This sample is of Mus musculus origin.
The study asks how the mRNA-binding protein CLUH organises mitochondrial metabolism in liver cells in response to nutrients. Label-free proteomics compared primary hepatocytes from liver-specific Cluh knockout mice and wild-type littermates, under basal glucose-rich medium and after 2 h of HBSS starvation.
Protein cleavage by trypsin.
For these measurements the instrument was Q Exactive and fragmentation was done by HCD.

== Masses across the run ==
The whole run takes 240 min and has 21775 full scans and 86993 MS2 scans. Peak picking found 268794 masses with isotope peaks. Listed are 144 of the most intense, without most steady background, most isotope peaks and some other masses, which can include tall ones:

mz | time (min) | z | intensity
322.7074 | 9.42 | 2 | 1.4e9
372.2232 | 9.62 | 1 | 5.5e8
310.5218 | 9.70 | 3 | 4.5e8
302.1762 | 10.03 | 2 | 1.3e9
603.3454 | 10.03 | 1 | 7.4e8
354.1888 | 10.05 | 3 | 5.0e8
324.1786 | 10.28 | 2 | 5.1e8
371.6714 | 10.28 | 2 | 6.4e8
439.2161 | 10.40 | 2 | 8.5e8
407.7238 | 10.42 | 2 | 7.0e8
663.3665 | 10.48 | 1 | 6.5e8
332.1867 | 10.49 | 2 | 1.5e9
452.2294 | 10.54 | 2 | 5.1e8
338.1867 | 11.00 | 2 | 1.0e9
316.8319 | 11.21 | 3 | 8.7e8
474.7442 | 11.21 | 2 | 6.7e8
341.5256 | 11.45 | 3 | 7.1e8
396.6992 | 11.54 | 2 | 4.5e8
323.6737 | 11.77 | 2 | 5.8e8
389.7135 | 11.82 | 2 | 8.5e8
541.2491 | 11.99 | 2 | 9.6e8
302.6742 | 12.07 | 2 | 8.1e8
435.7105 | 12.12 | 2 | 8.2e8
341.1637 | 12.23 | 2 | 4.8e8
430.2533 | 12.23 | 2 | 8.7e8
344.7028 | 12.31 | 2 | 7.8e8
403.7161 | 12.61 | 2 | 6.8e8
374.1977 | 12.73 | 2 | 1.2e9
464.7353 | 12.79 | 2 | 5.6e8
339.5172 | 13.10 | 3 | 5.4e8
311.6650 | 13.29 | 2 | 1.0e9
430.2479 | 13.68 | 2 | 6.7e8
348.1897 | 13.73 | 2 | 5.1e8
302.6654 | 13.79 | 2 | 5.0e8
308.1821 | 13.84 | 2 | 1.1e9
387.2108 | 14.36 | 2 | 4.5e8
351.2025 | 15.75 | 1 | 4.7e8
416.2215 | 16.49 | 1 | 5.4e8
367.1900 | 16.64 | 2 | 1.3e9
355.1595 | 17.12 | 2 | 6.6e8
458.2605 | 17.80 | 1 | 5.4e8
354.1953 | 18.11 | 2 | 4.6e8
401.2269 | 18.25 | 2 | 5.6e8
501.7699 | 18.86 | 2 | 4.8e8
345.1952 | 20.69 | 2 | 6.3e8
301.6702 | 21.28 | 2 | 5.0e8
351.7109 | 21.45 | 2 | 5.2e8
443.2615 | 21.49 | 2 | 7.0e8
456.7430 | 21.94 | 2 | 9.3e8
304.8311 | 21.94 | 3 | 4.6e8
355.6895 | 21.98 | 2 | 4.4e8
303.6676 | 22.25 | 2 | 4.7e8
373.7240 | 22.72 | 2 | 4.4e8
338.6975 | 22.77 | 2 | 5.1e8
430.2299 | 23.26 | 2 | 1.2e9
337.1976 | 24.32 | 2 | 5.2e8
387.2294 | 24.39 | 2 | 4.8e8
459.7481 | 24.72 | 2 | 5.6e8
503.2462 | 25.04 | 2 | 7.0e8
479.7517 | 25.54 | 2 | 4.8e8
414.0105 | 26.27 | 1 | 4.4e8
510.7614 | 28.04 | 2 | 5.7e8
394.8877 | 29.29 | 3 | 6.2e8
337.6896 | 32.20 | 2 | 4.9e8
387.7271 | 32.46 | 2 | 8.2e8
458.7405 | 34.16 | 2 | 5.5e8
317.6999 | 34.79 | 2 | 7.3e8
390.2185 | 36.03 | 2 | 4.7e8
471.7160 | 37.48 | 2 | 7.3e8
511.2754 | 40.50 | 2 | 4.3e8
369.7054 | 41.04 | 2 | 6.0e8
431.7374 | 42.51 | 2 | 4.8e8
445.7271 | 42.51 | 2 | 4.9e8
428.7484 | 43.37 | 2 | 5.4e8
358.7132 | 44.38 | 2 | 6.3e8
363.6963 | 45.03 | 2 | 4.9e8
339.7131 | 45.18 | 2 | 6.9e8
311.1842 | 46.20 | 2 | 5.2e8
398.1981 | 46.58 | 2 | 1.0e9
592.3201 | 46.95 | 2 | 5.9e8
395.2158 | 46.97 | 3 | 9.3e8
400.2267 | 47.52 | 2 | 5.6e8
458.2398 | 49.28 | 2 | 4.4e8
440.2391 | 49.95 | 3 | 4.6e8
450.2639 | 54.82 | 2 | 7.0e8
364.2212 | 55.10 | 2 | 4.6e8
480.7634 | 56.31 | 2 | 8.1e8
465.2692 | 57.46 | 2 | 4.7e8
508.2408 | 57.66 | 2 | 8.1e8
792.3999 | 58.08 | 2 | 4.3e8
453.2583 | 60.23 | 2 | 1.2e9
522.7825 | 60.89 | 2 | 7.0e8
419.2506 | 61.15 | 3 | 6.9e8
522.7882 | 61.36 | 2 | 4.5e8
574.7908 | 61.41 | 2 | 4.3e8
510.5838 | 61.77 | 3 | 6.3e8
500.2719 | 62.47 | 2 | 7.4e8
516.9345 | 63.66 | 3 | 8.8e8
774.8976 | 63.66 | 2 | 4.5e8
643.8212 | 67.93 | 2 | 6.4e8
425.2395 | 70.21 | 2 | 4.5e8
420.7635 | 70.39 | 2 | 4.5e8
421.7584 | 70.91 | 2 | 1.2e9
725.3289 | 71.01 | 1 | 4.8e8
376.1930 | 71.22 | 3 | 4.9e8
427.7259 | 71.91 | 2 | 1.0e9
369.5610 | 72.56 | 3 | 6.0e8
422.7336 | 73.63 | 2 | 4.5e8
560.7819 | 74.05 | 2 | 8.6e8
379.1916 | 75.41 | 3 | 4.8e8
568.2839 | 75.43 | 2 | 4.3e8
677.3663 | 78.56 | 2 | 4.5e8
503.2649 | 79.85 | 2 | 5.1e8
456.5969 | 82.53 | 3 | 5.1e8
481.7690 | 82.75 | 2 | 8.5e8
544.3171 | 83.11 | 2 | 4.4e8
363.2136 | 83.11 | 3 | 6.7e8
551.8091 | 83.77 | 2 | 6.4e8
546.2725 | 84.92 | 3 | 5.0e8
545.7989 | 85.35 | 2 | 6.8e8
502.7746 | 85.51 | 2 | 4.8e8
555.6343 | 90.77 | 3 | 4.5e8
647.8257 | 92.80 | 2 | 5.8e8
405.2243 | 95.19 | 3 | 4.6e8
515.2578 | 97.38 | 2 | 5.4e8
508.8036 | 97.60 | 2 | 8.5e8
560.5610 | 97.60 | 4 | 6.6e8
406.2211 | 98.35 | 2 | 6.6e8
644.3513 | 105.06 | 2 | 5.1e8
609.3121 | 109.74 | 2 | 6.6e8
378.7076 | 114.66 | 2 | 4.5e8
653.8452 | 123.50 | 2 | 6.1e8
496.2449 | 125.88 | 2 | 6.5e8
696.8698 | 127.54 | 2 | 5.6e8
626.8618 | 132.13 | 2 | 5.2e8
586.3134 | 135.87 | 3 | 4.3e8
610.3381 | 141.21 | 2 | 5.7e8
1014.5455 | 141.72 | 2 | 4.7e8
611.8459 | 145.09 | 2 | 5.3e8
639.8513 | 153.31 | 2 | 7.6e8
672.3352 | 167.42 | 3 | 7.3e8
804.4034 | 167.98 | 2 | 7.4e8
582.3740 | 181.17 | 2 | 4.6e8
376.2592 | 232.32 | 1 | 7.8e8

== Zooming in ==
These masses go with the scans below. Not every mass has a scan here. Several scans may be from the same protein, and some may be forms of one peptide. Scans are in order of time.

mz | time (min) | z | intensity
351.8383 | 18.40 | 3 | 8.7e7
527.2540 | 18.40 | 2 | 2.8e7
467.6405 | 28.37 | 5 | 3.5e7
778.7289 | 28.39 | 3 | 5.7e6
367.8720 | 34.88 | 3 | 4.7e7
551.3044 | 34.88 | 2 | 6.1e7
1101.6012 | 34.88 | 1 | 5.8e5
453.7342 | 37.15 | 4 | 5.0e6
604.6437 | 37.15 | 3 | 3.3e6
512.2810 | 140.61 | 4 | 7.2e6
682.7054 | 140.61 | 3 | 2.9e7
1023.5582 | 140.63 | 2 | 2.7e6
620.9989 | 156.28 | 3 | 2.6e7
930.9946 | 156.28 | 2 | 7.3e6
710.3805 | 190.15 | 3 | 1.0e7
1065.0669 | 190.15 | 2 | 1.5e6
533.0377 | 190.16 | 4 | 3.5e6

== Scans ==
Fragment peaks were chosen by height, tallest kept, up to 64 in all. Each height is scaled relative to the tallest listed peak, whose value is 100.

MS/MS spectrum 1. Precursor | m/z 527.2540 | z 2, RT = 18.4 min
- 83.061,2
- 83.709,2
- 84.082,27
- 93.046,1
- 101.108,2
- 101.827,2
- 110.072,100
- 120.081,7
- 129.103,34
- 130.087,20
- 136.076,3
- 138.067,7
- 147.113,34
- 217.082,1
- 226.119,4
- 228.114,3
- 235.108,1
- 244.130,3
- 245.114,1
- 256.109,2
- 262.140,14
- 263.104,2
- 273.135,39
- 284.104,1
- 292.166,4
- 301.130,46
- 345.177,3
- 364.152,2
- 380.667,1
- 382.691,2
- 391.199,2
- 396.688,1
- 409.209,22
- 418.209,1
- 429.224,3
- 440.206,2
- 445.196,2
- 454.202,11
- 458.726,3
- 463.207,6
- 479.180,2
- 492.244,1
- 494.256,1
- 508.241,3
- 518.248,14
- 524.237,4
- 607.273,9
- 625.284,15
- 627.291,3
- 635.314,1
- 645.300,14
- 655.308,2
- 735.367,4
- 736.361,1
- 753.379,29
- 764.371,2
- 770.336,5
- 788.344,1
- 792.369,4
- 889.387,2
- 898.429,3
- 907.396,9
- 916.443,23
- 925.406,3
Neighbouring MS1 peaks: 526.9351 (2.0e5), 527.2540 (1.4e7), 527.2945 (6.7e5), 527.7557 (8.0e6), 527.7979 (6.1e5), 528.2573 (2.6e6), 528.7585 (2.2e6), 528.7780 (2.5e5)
Best hit: HYKTDFDK, probability 99%
From: Isocitrate dehydrogenase [NADP], mitochondrial (Idh2, P54071)
Identified fragments:
m/z 84.08: immonium K-NH3
m/z 101.11: immonium K
m/z 110.07: immonium H
m/z 120.08: immonium F
m/z 129.10: y1-H2O
m/z 130.09: y1-NH3
m/z 136.08: immonium Y
m/z 147.11: y1
m/z 217.08: int TD
m/z 235.11: int DF-CO
m/z 244.13: y2-H2O
m/z 245.11: y2-NH3
m/z 262.14: y2
m/z 263.10: int DF
m/z 273.14: a2
m/z 292.17: int YK
m/z 301.13: b2
m/z 345.18: int KTD
m/z 364.15: int TDF
m/z 391.20: y3-H2O
m/z 396.69: b6^2
m/z 409.21: y3
m/z 429.22: b3
m/z 445.20: b7-H2O^2
m/z 454.20: b7^2
m/z 458.73: y7^2
m/z 479.18: int TDFD
m/z 492.24: int KTDF
m/z 508.24: int YKTD
m/z 518.25: p-H2O^2
m/z 524.24: y4
m/z 607.27: y5-H2O
m/z 625.28: y5
m/z 627.29: b5-H2O
m/z 645.30: b5
m/z 735.37: y6-H2O
m/z 753.38: y6
m/z 764.37: a6
m/z 792.37: b6
m/z 889.39: b7-H2O
m/z 898.43: y7-H2O
m/z 907.40: b7
m/z 916.44: y7

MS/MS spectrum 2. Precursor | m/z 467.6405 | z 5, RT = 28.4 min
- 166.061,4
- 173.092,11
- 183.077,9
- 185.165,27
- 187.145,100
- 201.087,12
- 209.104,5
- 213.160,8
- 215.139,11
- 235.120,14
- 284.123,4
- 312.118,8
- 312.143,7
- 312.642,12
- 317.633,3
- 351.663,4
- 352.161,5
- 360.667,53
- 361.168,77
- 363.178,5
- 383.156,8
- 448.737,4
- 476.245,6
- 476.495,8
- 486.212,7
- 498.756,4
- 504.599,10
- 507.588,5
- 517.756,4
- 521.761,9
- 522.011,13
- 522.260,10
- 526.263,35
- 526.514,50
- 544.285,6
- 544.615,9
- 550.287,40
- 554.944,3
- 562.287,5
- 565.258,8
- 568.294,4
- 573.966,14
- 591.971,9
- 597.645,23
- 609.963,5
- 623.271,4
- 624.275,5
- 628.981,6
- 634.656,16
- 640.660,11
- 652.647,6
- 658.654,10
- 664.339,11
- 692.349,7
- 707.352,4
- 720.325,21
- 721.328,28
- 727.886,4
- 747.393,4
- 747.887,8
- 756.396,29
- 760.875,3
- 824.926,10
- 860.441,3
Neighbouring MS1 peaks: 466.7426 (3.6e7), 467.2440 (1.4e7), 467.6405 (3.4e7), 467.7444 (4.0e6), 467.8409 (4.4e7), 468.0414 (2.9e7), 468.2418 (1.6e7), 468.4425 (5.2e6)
Best hit: TIEAEAAHGTVTRHYREHQK, probability 90%
From: Isocitrate dehydrogenase [NADP], mitochondrial (Idh2, P54071)
Identified fragments:
m/z 187.15: a2
m/z 215.14: b2
m/z 504.60: y12^3
m/z 550.29: y13^3
m/z 568.29: y8-H2O^2
m/z 573.97: y14^3
m/z 597.65: y15^3
m/z 640.66: y16^3
m/z 664.34: y17^3
m/z 707.35: y18^3
m/z 727.89: y11^2
m/z 747.39: y12-H2O^2
m/z 747.89: y12-NH3^2
m/z 756.40: y12^2
m/z 824.93: y13^2
m/z 860.44: y6

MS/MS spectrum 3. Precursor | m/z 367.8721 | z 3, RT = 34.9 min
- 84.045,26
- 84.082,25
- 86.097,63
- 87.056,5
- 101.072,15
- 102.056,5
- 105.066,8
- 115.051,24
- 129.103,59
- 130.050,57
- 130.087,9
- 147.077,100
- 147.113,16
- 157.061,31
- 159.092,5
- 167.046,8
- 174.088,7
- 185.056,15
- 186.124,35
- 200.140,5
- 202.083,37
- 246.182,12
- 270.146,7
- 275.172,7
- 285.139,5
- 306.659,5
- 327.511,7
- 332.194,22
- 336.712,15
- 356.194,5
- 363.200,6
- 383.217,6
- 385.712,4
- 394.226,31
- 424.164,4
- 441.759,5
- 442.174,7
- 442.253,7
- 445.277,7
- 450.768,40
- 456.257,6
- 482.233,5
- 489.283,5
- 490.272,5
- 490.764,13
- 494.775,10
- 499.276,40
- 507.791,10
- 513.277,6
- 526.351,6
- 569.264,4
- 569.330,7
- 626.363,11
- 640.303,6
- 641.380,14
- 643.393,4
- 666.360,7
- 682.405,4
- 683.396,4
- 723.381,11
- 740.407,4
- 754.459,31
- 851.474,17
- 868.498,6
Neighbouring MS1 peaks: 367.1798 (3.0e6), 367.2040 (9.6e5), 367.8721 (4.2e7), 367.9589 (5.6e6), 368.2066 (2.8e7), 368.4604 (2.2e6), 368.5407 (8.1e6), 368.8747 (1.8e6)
Best hit: SNLDRALGKQ, probability 99%
From: Isocitrate dehydrogenase [NADP], mitochondrial (Idh2, P54071)
Identified fragments:
m/z 84.05: immonium Q-NH3
m/z 84.08: immonium K-NH3
m/z 86.10: immonium L/I
m/z 87.06: immonium N
m/z 101.07: immonium Q
m/z 130.05: y1-NH3
m/z 147.08: y1
m/z 174.09: a2
m/z 185.06: b2-NH3
m/z 186.12: int GK
m/z 202.08: b2
m/z 275.17: y2
m/z 285.14: b5-NH3^2
m/z 332.19: y3
m/z 336.71: y6^2
m/z 385.71: b7^2
m/z 394.23: y7^2
m/z 441.76: y8-H2O^2
m/z 442.25: y8-NH3^2
m/z 445.28: y4
m/z 450.77: y8^2
m/z 456.26: int LDRA
m/z 499.28: y9-NH3^2
m/z 507.79: y9^2
m/z 569.26: b5-NH3
m/z 640.30: b6-NH3

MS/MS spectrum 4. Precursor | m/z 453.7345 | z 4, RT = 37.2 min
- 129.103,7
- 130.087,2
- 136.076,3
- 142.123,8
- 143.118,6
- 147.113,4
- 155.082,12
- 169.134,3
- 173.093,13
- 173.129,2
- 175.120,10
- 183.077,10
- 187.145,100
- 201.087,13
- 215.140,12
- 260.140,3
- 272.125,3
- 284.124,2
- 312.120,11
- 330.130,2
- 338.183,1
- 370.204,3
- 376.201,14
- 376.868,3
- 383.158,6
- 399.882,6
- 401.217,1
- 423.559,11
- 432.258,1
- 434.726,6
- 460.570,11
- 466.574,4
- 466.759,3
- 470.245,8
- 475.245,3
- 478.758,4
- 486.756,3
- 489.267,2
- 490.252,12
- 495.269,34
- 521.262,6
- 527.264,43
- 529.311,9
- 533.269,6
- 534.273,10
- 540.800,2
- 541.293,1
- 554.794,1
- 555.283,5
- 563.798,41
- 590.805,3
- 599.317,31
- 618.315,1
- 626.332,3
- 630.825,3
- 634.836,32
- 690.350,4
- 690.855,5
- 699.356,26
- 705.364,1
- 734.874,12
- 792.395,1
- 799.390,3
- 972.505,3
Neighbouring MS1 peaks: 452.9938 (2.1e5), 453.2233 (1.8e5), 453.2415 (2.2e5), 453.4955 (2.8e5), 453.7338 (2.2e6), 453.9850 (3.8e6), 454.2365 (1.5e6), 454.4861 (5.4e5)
Relative to scan 2, this peptide measures about 522.26 Da lighter. The peaks in common include scan 2's b2. Shifted by that mass, divided by the ion's charge: that scan's y6 to 338.18 (y2 here), y11^2 to 466.76 (y7^2 here), y12^2 to 495.27 (y8^2 here), y13^2 to 563.80 (y9^2 here), y13^3 to 376.20 (y9^3 here).
Best hit: TIEAEAAHGTVTRHYR, probability 99%
From: Isocitrate dehydrogenase [NADP], mitochondrial (Idh2, P54071)
Identified fragments:
m/z 136.08: immonium Y
m/z 173.09: int EA-CO
m/z 175.12: y1
m/z 183.08: int EA-H2O
m/z 187.15: a2
m/z 201.09: int EA
m/z 215.14: b2
m/z 272.13: int AEA
m/z 312.12: int EAE-H2O
m/z 330.13: int EAE
m/z 338.18: y2
m/z 376.20: y9^3
m/z 399.88: y10^3
m/z 423.56: y11^3
m/z 466.57: y12^3
m/z 466.76: y7^2
m/z 475.25: y3
m/z 486.76: y8-NH3^2
m/z 490.25: y13^3
m/z 495.27: y8^2
m/z 533.27: y14^3
m/z 554.79: y9-H2O^2
m/z 555.28: y9-NH3^2
m/z 563.80: y9^2
m/z 590.81: y10-NH3^2
m/z 599.32: y10^2
m/z 634.84: y11^2
m/z 690.35: y12-H2O^2
m/z 690.86: y12-H2O^2 iso1
m/z 699.36: y12^2
m/z 734.87: y13^2
m/z 799.39: y14^2
m/z 972.51: y8-NH3

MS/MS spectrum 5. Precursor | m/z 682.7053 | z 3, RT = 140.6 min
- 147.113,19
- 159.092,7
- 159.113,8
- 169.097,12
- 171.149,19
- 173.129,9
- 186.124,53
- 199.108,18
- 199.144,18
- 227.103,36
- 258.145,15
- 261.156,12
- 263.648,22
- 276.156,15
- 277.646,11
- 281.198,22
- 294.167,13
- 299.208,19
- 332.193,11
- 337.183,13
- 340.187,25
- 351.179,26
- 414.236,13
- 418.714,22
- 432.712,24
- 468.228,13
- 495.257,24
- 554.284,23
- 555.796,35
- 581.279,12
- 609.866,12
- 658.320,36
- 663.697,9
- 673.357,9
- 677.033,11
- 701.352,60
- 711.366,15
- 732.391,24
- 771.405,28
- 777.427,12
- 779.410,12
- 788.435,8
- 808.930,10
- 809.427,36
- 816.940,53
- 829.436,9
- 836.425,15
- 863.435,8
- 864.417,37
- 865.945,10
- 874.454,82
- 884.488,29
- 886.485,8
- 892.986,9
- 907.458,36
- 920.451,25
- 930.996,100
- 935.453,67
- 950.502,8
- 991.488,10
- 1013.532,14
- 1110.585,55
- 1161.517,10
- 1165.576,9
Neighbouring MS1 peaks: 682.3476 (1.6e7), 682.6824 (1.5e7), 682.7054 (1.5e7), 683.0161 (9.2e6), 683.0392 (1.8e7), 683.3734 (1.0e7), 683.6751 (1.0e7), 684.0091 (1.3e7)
Best hit: GKLDGNQDLIRFAQTLEK, probability 90%
From: Isocitrate dehydrogenase [NADP], mitochondrial (Idh2, P54071)
Identified fragments:
m/z 147.11: y1
m/z 169.10: b2-NH3
m/z 186.12: b2
m/z 199.11: b4-NH3^2
m/z 258.15: y2-H2O
m/z 276.16: y2
m/z 281.20: b3-H2O
m/z 299.21: b3
m/z 414.24: b4
m/z 609.87: y10^2
m/z 663.70: y17^3
m/z 677.03: p-NH3^3
m/z 788.44: y13^2
m/z 816.94: y14^2
m/z 829.44: b15^2
m/z 865.95: y15-NH3^2
m/z 874.45: y15^2
m/z 931.00: y16^2
m/z 950.50: b17^2
Likely also present: RHPYFYAPELLYYANK/3 at m/z 682.35, with y2 261.16, b2 294.17, y3 332.19, y4 495.26, b4 554.28, y5 658.32, b5 701.35, y6 771.41, b6 864.42, y7 884.49, b7 935.45, y8 1013.53, y9 1110.59

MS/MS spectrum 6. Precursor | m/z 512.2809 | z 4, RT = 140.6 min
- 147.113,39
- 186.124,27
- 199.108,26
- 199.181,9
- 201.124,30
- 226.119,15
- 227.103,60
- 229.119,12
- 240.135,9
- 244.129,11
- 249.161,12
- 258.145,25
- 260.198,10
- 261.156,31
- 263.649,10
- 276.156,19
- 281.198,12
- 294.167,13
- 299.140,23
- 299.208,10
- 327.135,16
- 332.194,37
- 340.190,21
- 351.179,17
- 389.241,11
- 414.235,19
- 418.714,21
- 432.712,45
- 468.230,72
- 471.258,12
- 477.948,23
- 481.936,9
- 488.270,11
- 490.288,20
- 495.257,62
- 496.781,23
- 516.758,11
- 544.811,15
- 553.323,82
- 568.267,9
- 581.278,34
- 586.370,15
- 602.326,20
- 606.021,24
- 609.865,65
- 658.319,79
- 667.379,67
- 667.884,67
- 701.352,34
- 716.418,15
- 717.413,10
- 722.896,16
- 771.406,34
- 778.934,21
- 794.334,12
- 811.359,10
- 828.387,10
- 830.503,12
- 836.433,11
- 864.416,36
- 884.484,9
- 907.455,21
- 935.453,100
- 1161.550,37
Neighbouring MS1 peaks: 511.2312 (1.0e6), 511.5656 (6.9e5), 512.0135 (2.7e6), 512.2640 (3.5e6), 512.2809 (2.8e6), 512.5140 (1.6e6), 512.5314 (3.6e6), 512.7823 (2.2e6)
The same neutral mass as scan 5, in a different charge state and at about the same time. Shared peaks include scan 5's b2, b3, b4, y1, y2 and y10^2.
Best hit: GKLDGNQDLIRFAQTLEK, probability 99%
From: Isocitrate dehydrogenase [NADP], mitochondrial (Idh2, P54071)
Identified fragments:
m/z 147.11: y1
m/z 186.12: b2
m/z 199.11: b4-NH3^2
m/z 258.15: y2-H2O
m/z 276.16: y2
m/z 281.20: b3-H2O
m/z 299.21: b3
m/z 389.24: y3
m/z 414.24: b4
m/z 471.26: b5
m/z 488.27: y8-NH3^2
m/z 490.29: y4
m/z 496.78: y8^2
m/z 544.81: y9-NH3^2
m/z 553.32: y9^2
m/z 609.87: y10^2
m/z 667.38: y11^2
m/z 667.88: y11^2 iso1
m/z 722.90: y12-NH3^2
m/z 811.36: b8-NH3
m/z 828.39: b8
Likely also present: RHPYFYAPELLYYANK/4 at m/z 512.01, with y2 261.16, b2 294.17, y3 332.19, y4 495.26, y5 658.32, b5 701.35, y6 771.41, b6 864.42, y7 884.48, b7 935.45, b9 1161.55

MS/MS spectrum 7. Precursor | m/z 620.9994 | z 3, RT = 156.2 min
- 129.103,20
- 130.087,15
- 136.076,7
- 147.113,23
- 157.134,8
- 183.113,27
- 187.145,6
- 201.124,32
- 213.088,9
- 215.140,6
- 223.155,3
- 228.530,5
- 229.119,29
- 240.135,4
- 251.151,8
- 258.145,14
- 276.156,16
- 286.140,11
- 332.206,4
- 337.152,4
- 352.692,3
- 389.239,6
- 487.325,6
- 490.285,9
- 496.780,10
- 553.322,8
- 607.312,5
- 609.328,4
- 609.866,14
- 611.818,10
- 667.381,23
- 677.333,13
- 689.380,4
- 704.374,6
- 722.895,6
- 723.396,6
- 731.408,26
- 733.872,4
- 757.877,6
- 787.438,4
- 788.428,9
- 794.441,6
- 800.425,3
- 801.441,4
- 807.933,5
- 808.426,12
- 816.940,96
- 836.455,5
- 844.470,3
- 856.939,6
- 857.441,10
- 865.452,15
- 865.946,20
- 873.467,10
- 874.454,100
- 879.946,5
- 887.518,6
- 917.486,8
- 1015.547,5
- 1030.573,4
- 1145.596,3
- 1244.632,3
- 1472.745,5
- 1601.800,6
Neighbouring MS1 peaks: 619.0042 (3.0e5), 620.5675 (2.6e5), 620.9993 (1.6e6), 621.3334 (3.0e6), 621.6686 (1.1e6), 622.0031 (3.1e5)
Relative to scan 5, this peptide measures about 185.12 Da lighter. Shared peaks include that scan's y1, y2, y10^2, y13^2, y14^2 and y15^2. Shifted by that mass: scan 5's b4 to 229.12 (b2 here).
Best hit: LDGNQDLIRFAQTLEK, probability 99%
From: Isocitrate dehydrogenase [NADP], mitochondrial (Idh2, P54071)
Identified fragments:
m/z 129.10: y1-H2O
m/z 130.09: y1-NH3
m/z 147.11: y1
m/z 187.15: int TL-CO
m/z 201.12: a2
m/z 215.14: int TL
m/z 229.12: b2
m/z 258.15: a3
m/z 276.16: y2
m/z 286.14: b3
m/z 389.24: y3
m/z 490.29: y4
m/z 496.78: y8^2
m/z 553.32: y9^2
m/z 609.87: y10^2
m/z 667.38: y11^2
m/z 689.38: y6
m/z 722.90: y12-NH3^2
m/z 723.40: y12-NH3^2 iso1
m/z 731.41: y12^2
m/z 788.43: y13^2
m/z 807.93: y14-H2O^2
m/z 808.43: y14-NH3^2
m/z 816.94: y14^2
m/z 836.46: y7
m/z 865.45: y15-H2O^2
m/z 865.95: y15-NH3^2
m/z 874.45: y15^2
m/z 1472.75: b13

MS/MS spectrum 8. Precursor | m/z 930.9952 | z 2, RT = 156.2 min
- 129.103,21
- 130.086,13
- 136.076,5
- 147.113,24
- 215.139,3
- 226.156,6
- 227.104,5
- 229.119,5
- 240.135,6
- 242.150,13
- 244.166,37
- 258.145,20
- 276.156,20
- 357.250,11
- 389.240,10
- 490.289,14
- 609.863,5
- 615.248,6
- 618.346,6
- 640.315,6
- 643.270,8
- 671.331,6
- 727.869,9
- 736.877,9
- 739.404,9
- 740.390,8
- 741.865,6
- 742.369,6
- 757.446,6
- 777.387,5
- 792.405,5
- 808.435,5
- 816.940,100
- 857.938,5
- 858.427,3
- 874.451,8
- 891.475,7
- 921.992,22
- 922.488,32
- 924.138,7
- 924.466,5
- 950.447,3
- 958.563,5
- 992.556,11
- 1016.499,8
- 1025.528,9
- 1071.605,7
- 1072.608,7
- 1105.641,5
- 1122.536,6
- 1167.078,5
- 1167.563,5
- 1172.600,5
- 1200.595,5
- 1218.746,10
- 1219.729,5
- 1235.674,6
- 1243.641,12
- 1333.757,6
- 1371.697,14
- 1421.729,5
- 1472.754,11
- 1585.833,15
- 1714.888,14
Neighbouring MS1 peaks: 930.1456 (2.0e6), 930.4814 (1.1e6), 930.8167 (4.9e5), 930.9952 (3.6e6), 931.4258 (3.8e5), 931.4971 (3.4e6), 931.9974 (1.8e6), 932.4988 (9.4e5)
Same neutral mass as scan 7, at another charge and at about the same time. Shared peaks include scan 7's b13, y1, y2, y3, y4, y10^2, y14^2 and y15^2.
Best hit: LDGNQDLIRFAQTLEK, probability 99%
From: Isocitrate dehydrogenase [NADP], mitochondrial (Idh2, P54071)
Identified fragments:
m/z 129.10: y1-H2O
m/z 130.09: y1-NH3
m/z 147.11: y1
m/z 215.14: int TL
m/z 229.12: b2
m/z 258.15: a3
m/z 276.16: y2
m/z 389.24: y3
m/z 490.29: y4
m/z 609.86: y10^2
m/z 618.35: y5
m/z 643.27: b6
m/z 727.87: b13-H2O^2
m/z 736.88: b13^2
m/z 808.44: y14-NH3^2
m/z 816.94: y14^2
m/z 857.94: b15^2
m/z 874.45: y15^2
m/z 921.99: p-H2O^2
m/z 922.49: p-NH3^2
m/z 992.56: y8
m/z 1025.53: b9
m/z 1105.64: y9
m/z 1172.60: b10
m/z 1243.64: b11
m/z 1333.76: y11
m/z 1371.70: b12
m/z 1472.75: b13
m/z 1585.83: b14
m/z 1714.89: b15

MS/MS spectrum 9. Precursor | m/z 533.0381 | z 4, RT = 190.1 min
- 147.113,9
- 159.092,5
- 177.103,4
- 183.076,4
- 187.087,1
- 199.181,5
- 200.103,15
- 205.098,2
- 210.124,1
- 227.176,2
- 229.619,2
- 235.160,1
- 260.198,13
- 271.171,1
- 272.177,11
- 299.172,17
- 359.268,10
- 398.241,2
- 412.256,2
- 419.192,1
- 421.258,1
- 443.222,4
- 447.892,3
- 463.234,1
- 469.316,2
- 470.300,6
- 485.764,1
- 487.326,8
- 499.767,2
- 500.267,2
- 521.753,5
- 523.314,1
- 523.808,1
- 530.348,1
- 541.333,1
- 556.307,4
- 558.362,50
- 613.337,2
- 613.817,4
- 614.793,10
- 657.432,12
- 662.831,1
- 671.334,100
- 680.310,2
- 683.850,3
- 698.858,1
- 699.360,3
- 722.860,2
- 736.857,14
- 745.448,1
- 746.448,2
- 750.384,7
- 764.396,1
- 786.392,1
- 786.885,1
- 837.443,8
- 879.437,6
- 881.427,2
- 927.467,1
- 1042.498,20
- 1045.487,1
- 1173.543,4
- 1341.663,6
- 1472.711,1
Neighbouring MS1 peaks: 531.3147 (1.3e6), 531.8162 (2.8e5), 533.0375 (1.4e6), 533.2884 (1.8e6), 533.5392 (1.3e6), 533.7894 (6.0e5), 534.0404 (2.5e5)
Best hit: IWYEHRLIDDMVAQVLK, probability 99%
From: Isocitrate dehydrogenase [NADP], mitochondrial (Idh2, P54071)
Identified fragments:
m/z 147.11: y1
m/z 159.09: immonium W
m/z 199.18: int LI-CO
m/z 200.10: int AQ
m/z 227.18: int LI
m/z 260.20: y2
m/z 271.17: y5-NH3^2
m/z 272.18: a2
m/z 299.17: int VAQ
m/z 359.27: y3
m/z 398.24: int VAQV
m/z 412.26: int AQVL
m/z 443.22: b6^2
m/z 447.89: b10^3
m/z 463.23: b3
m/z 469.32: y4-H2O
m/z 470.30: y4-NH3
m/z 487.33: y4
m/z 499.77: b7^2
m/z 500.27: b7^2 iso1
m/z 541.33: y5-NH3
m/z 556.31: b8^2
m/z 558.36: y5
m/z 613.82: b9^2
m/z 657.43: y6
m/z 671.33: b10^2
m/z 736.86: b11^2
m/z 786.39: b12^2
m/z 1341.66: b10
m/z 1472.71: b11

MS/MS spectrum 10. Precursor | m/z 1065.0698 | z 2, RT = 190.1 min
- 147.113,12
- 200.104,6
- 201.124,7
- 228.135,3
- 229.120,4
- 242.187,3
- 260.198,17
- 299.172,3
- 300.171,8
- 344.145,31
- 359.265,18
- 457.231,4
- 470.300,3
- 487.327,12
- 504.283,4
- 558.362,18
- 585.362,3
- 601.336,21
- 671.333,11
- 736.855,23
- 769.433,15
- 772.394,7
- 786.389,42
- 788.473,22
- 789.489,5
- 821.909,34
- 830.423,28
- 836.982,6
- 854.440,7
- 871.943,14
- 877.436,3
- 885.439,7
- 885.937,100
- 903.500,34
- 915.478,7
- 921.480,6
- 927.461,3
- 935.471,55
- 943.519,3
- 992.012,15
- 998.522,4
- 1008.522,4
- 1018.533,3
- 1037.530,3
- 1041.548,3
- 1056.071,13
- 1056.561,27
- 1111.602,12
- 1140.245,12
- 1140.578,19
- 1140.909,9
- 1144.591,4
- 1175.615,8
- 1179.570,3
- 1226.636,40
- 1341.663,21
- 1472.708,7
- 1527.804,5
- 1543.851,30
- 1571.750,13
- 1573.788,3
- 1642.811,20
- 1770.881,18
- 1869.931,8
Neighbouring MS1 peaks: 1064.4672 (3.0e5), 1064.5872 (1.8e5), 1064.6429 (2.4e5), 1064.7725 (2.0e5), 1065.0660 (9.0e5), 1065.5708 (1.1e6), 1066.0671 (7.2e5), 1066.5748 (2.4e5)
Same neutral mass as scan 9, at another charge and at about the same time. The peaks in common include that scan's b11, b11^2, b12^2, y1, y2, y3, y4 and y5.
Best hit: IWYEHRLIDDMVAQVLK, probability 99%
From: Isocitrate dehydrogenase [NADP], mitochondrial (Idh2, P54071)
Identified fragments:
m/z 147.11: y1
m/z 200.10: int AQ
m/z 228.14: int QV
m/z 242.19: y2-H2O
m/z 260.20: y2
m/z 299.17: int VAQ
m/z 300.17: b2
m/z 359.27: y3
m/z 470.30: y4-NH3
m/z 487.33: y4
m/z 558.36: y5
m/z 671.33: b10^2
m/z 736.86: b11^2
m/z 769.43: y13^2
m/z 786.39: b12^2
m/z 788.47: y7
m/z 821.91: b13^2
m/z 885.44: b6
m/z 885.94: b14^2
m/z 903.50: y8
m/z 915.48: y15^2
m/z 935.47: b15^2
m/z 992.01: b16^2
m/z 998.52: b7
m/z 1008.52: y16^2
m/z 1018.53: y9
m/z 1056.07: p-H2O^2
m/z 1056.56: p-NH3^2
m/z 1111.60: b8
m/z 1226.64: b9
m/z 1341.66: b10
m/z 1472.71: b11
m/z 1642.81: b13
m/z 1770.88: b14
m/z 1869.93: b15
Likely also present: DLDIKPVTTGLFNLPPPYK/2 at m/z 1064.59, with b2 229.12, b3 344.15, b4 457.23, y4 504.28, y5 601.34, y14 1543.85

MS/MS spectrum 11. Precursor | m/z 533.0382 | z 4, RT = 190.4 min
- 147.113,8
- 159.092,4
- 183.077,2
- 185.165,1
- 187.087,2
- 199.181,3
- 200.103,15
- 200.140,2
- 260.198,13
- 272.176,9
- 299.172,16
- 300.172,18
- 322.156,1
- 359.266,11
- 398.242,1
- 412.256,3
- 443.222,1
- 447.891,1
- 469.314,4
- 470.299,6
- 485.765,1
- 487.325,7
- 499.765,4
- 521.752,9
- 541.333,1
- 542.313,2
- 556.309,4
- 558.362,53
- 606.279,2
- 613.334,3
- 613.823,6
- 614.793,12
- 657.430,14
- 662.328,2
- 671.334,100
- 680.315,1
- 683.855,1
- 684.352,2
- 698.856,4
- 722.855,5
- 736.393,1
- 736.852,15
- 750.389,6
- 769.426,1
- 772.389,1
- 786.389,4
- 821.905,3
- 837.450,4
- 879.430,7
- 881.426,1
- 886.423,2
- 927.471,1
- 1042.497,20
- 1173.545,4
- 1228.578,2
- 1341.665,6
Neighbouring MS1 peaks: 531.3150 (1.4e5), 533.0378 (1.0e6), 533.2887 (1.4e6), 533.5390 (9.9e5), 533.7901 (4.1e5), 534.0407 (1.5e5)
Same precursor as scan 9 and at about the same time. Shared peaks include scan 9's b11^2, b12^2, y1, y2, y3, y4, y5 and y6.
Best hit: IWYEHRLIDDMVAQVLK, probability 99%
From: Isocitrate dehydrogenase [NADP], mitochondrial (Idh2, P54071)
Identified fragments:
m/z 147.11: y1
m/z 159.09: immonium W
m/z 200.10: int AQ
m/z 260.20: y2
m/z 272.18: a2
m/z 299.17: int VAQ
m/z 300.17: b2
m/z 359.27: y3
m/z 398.24: int VAQV
m/z 412.26: int AQVL
m/z 443.22: b6^2
m/z 447.89: b10^3
m/z 469.31: y4-H2O
m/z 470.30: y4-NH3
m/z 487.33: y4
m/z 499.77: b7^2
m/z 541.33: y5-NH3
m/z 556.31: b8^2
m/z 558.36: y5
m/z 613.82: b9^2
m/z 657.43: y6
m/z 662.33: b10-H2O^2
m/z 671.33: b10^2
m/z 736.85: b11^2
m/z 769.43: y13^2
m/z 786.39: b12^2
m/z 821.91: b13^2
m/z 1341.67: b10

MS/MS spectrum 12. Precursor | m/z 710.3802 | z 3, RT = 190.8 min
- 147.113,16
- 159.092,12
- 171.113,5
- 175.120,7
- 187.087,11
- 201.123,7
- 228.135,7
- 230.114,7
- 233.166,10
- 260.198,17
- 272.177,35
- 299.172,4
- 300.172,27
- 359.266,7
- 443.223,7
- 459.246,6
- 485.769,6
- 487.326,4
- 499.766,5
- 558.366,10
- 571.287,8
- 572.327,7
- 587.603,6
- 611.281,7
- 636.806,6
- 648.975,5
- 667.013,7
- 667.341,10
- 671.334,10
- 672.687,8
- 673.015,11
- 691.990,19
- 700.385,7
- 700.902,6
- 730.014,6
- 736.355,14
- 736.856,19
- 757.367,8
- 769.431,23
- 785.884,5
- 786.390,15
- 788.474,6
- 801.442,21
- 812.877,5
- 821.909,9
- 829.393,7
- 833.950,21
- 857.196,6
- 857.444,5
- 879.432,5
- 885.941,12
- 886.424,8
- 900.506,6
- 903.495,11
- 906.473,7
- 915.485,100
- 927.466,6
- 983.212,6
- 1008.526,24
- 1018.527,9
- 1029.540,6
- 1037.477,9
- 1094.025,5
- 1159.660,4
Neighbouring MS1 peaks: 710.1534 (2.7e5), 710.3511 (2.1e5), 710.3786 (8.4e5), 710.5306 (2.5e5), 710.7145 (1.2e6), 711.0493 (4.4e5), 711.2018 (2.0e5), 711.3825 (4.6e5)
The same neutral mass as scan 9, in a different charge state. Recurring here: scan 9's b10^2, b11^2, b12^2, y1, y2, y3, y4 and y5.
Best hit: IWYEHRLIDDMVAQVLK, probability 99%
From: Isocitrate dehydrogenase [NADP], mitochondrial (Idh2, P54071)
Identified fragments:
m/z 147.11: y1
m/z 159.09: immonium W
m/z 171.11: int VA
m/z 228.14: int QV
m/z 260.20: y2
m/z 272.18: a2
m/z 299.17: int VAQ
m/z 300.17: b2
m/z 359.27: y3
m/z 443.22: b6^2
m/z 487.33: y4
m/z 499.77: b7^2
m/z 558.37: y5
m/z 671.33: b10^2
m/z 672.69: y16^3
m/z 700.90: y12^2
m/z 736.86: b11^2
m/z 769.43: y13^2
m/z 786.39: b12^2
m/z 788.47: y7
m/z 821.91: b13^2
m/z 833.95: y14^2
m/z 885.94: b14^2
m/z 903.50: y8
m/z 906.47: y15-H2O^2
m/z 915.49: y15^2
m/z 1008.53: y16^2
m/z 1018.53: y9

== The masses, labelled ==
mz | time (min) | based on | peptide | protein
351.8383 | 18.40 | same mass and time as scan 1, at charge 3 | HYKTDFDK | Idh2
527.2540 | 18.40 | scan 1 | HYKTDFDK | Idh2
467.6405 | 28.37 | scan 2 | TIEAEAAHGTVTRHYREHQK | Idh2
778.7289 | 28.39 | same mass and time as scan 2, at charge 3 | TIEAEAAHGTVTRHYREHQK | Idh2
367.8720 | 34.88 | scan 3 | SNLDRALGKQ | Idh2
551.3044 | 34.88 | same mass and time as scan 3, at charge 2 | SNLDRALGKQ | Idh2
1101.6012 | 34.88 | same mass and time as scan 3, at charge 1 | SNLDRALGKQ | Idh2
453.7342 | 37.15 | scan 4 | TIEAEAAHGTVTRHYR | Idh2
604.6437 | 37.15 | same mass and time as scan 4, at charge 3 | TIEAEAAHGTVTRHYR | Idh2
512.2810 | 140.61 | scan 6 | GKLDGNQDLIRFAQTLEK | Idh2
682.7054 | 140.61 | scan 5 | GKLDGNQDLIRFAQTLEK | Idh2
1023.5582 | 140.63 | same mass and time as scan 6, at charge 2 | GKLDGNQDLIRFAQTLEK | Idh2
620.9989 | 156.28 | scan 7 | LDGNQDLIRFAQTLEK | Idh2
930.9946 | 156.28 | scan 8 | LDGNQDLIRFAQTLEK | Idh2
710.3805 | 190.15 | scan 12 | IWYEHRLIDDMVAQVLK | Idh2
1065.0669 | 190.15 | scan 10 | IWYEHRLIDDMVAQVLK | Idh2
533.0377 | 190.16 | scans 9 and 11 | IWYEHRLIDDMVAQVLK | Idh2

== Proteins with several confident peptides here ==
- Scans 1, 2, 3, 4, 5, 6, 7, 8, 9, 10, 11 and 12: 7 peptides of Isocitrate dehydrogenase [NADP], mitochondrial (Idh2, P54071). These scans cover residues 273-280, 283-299, 341-360, 383-400 and 443-452 of its 452 residues.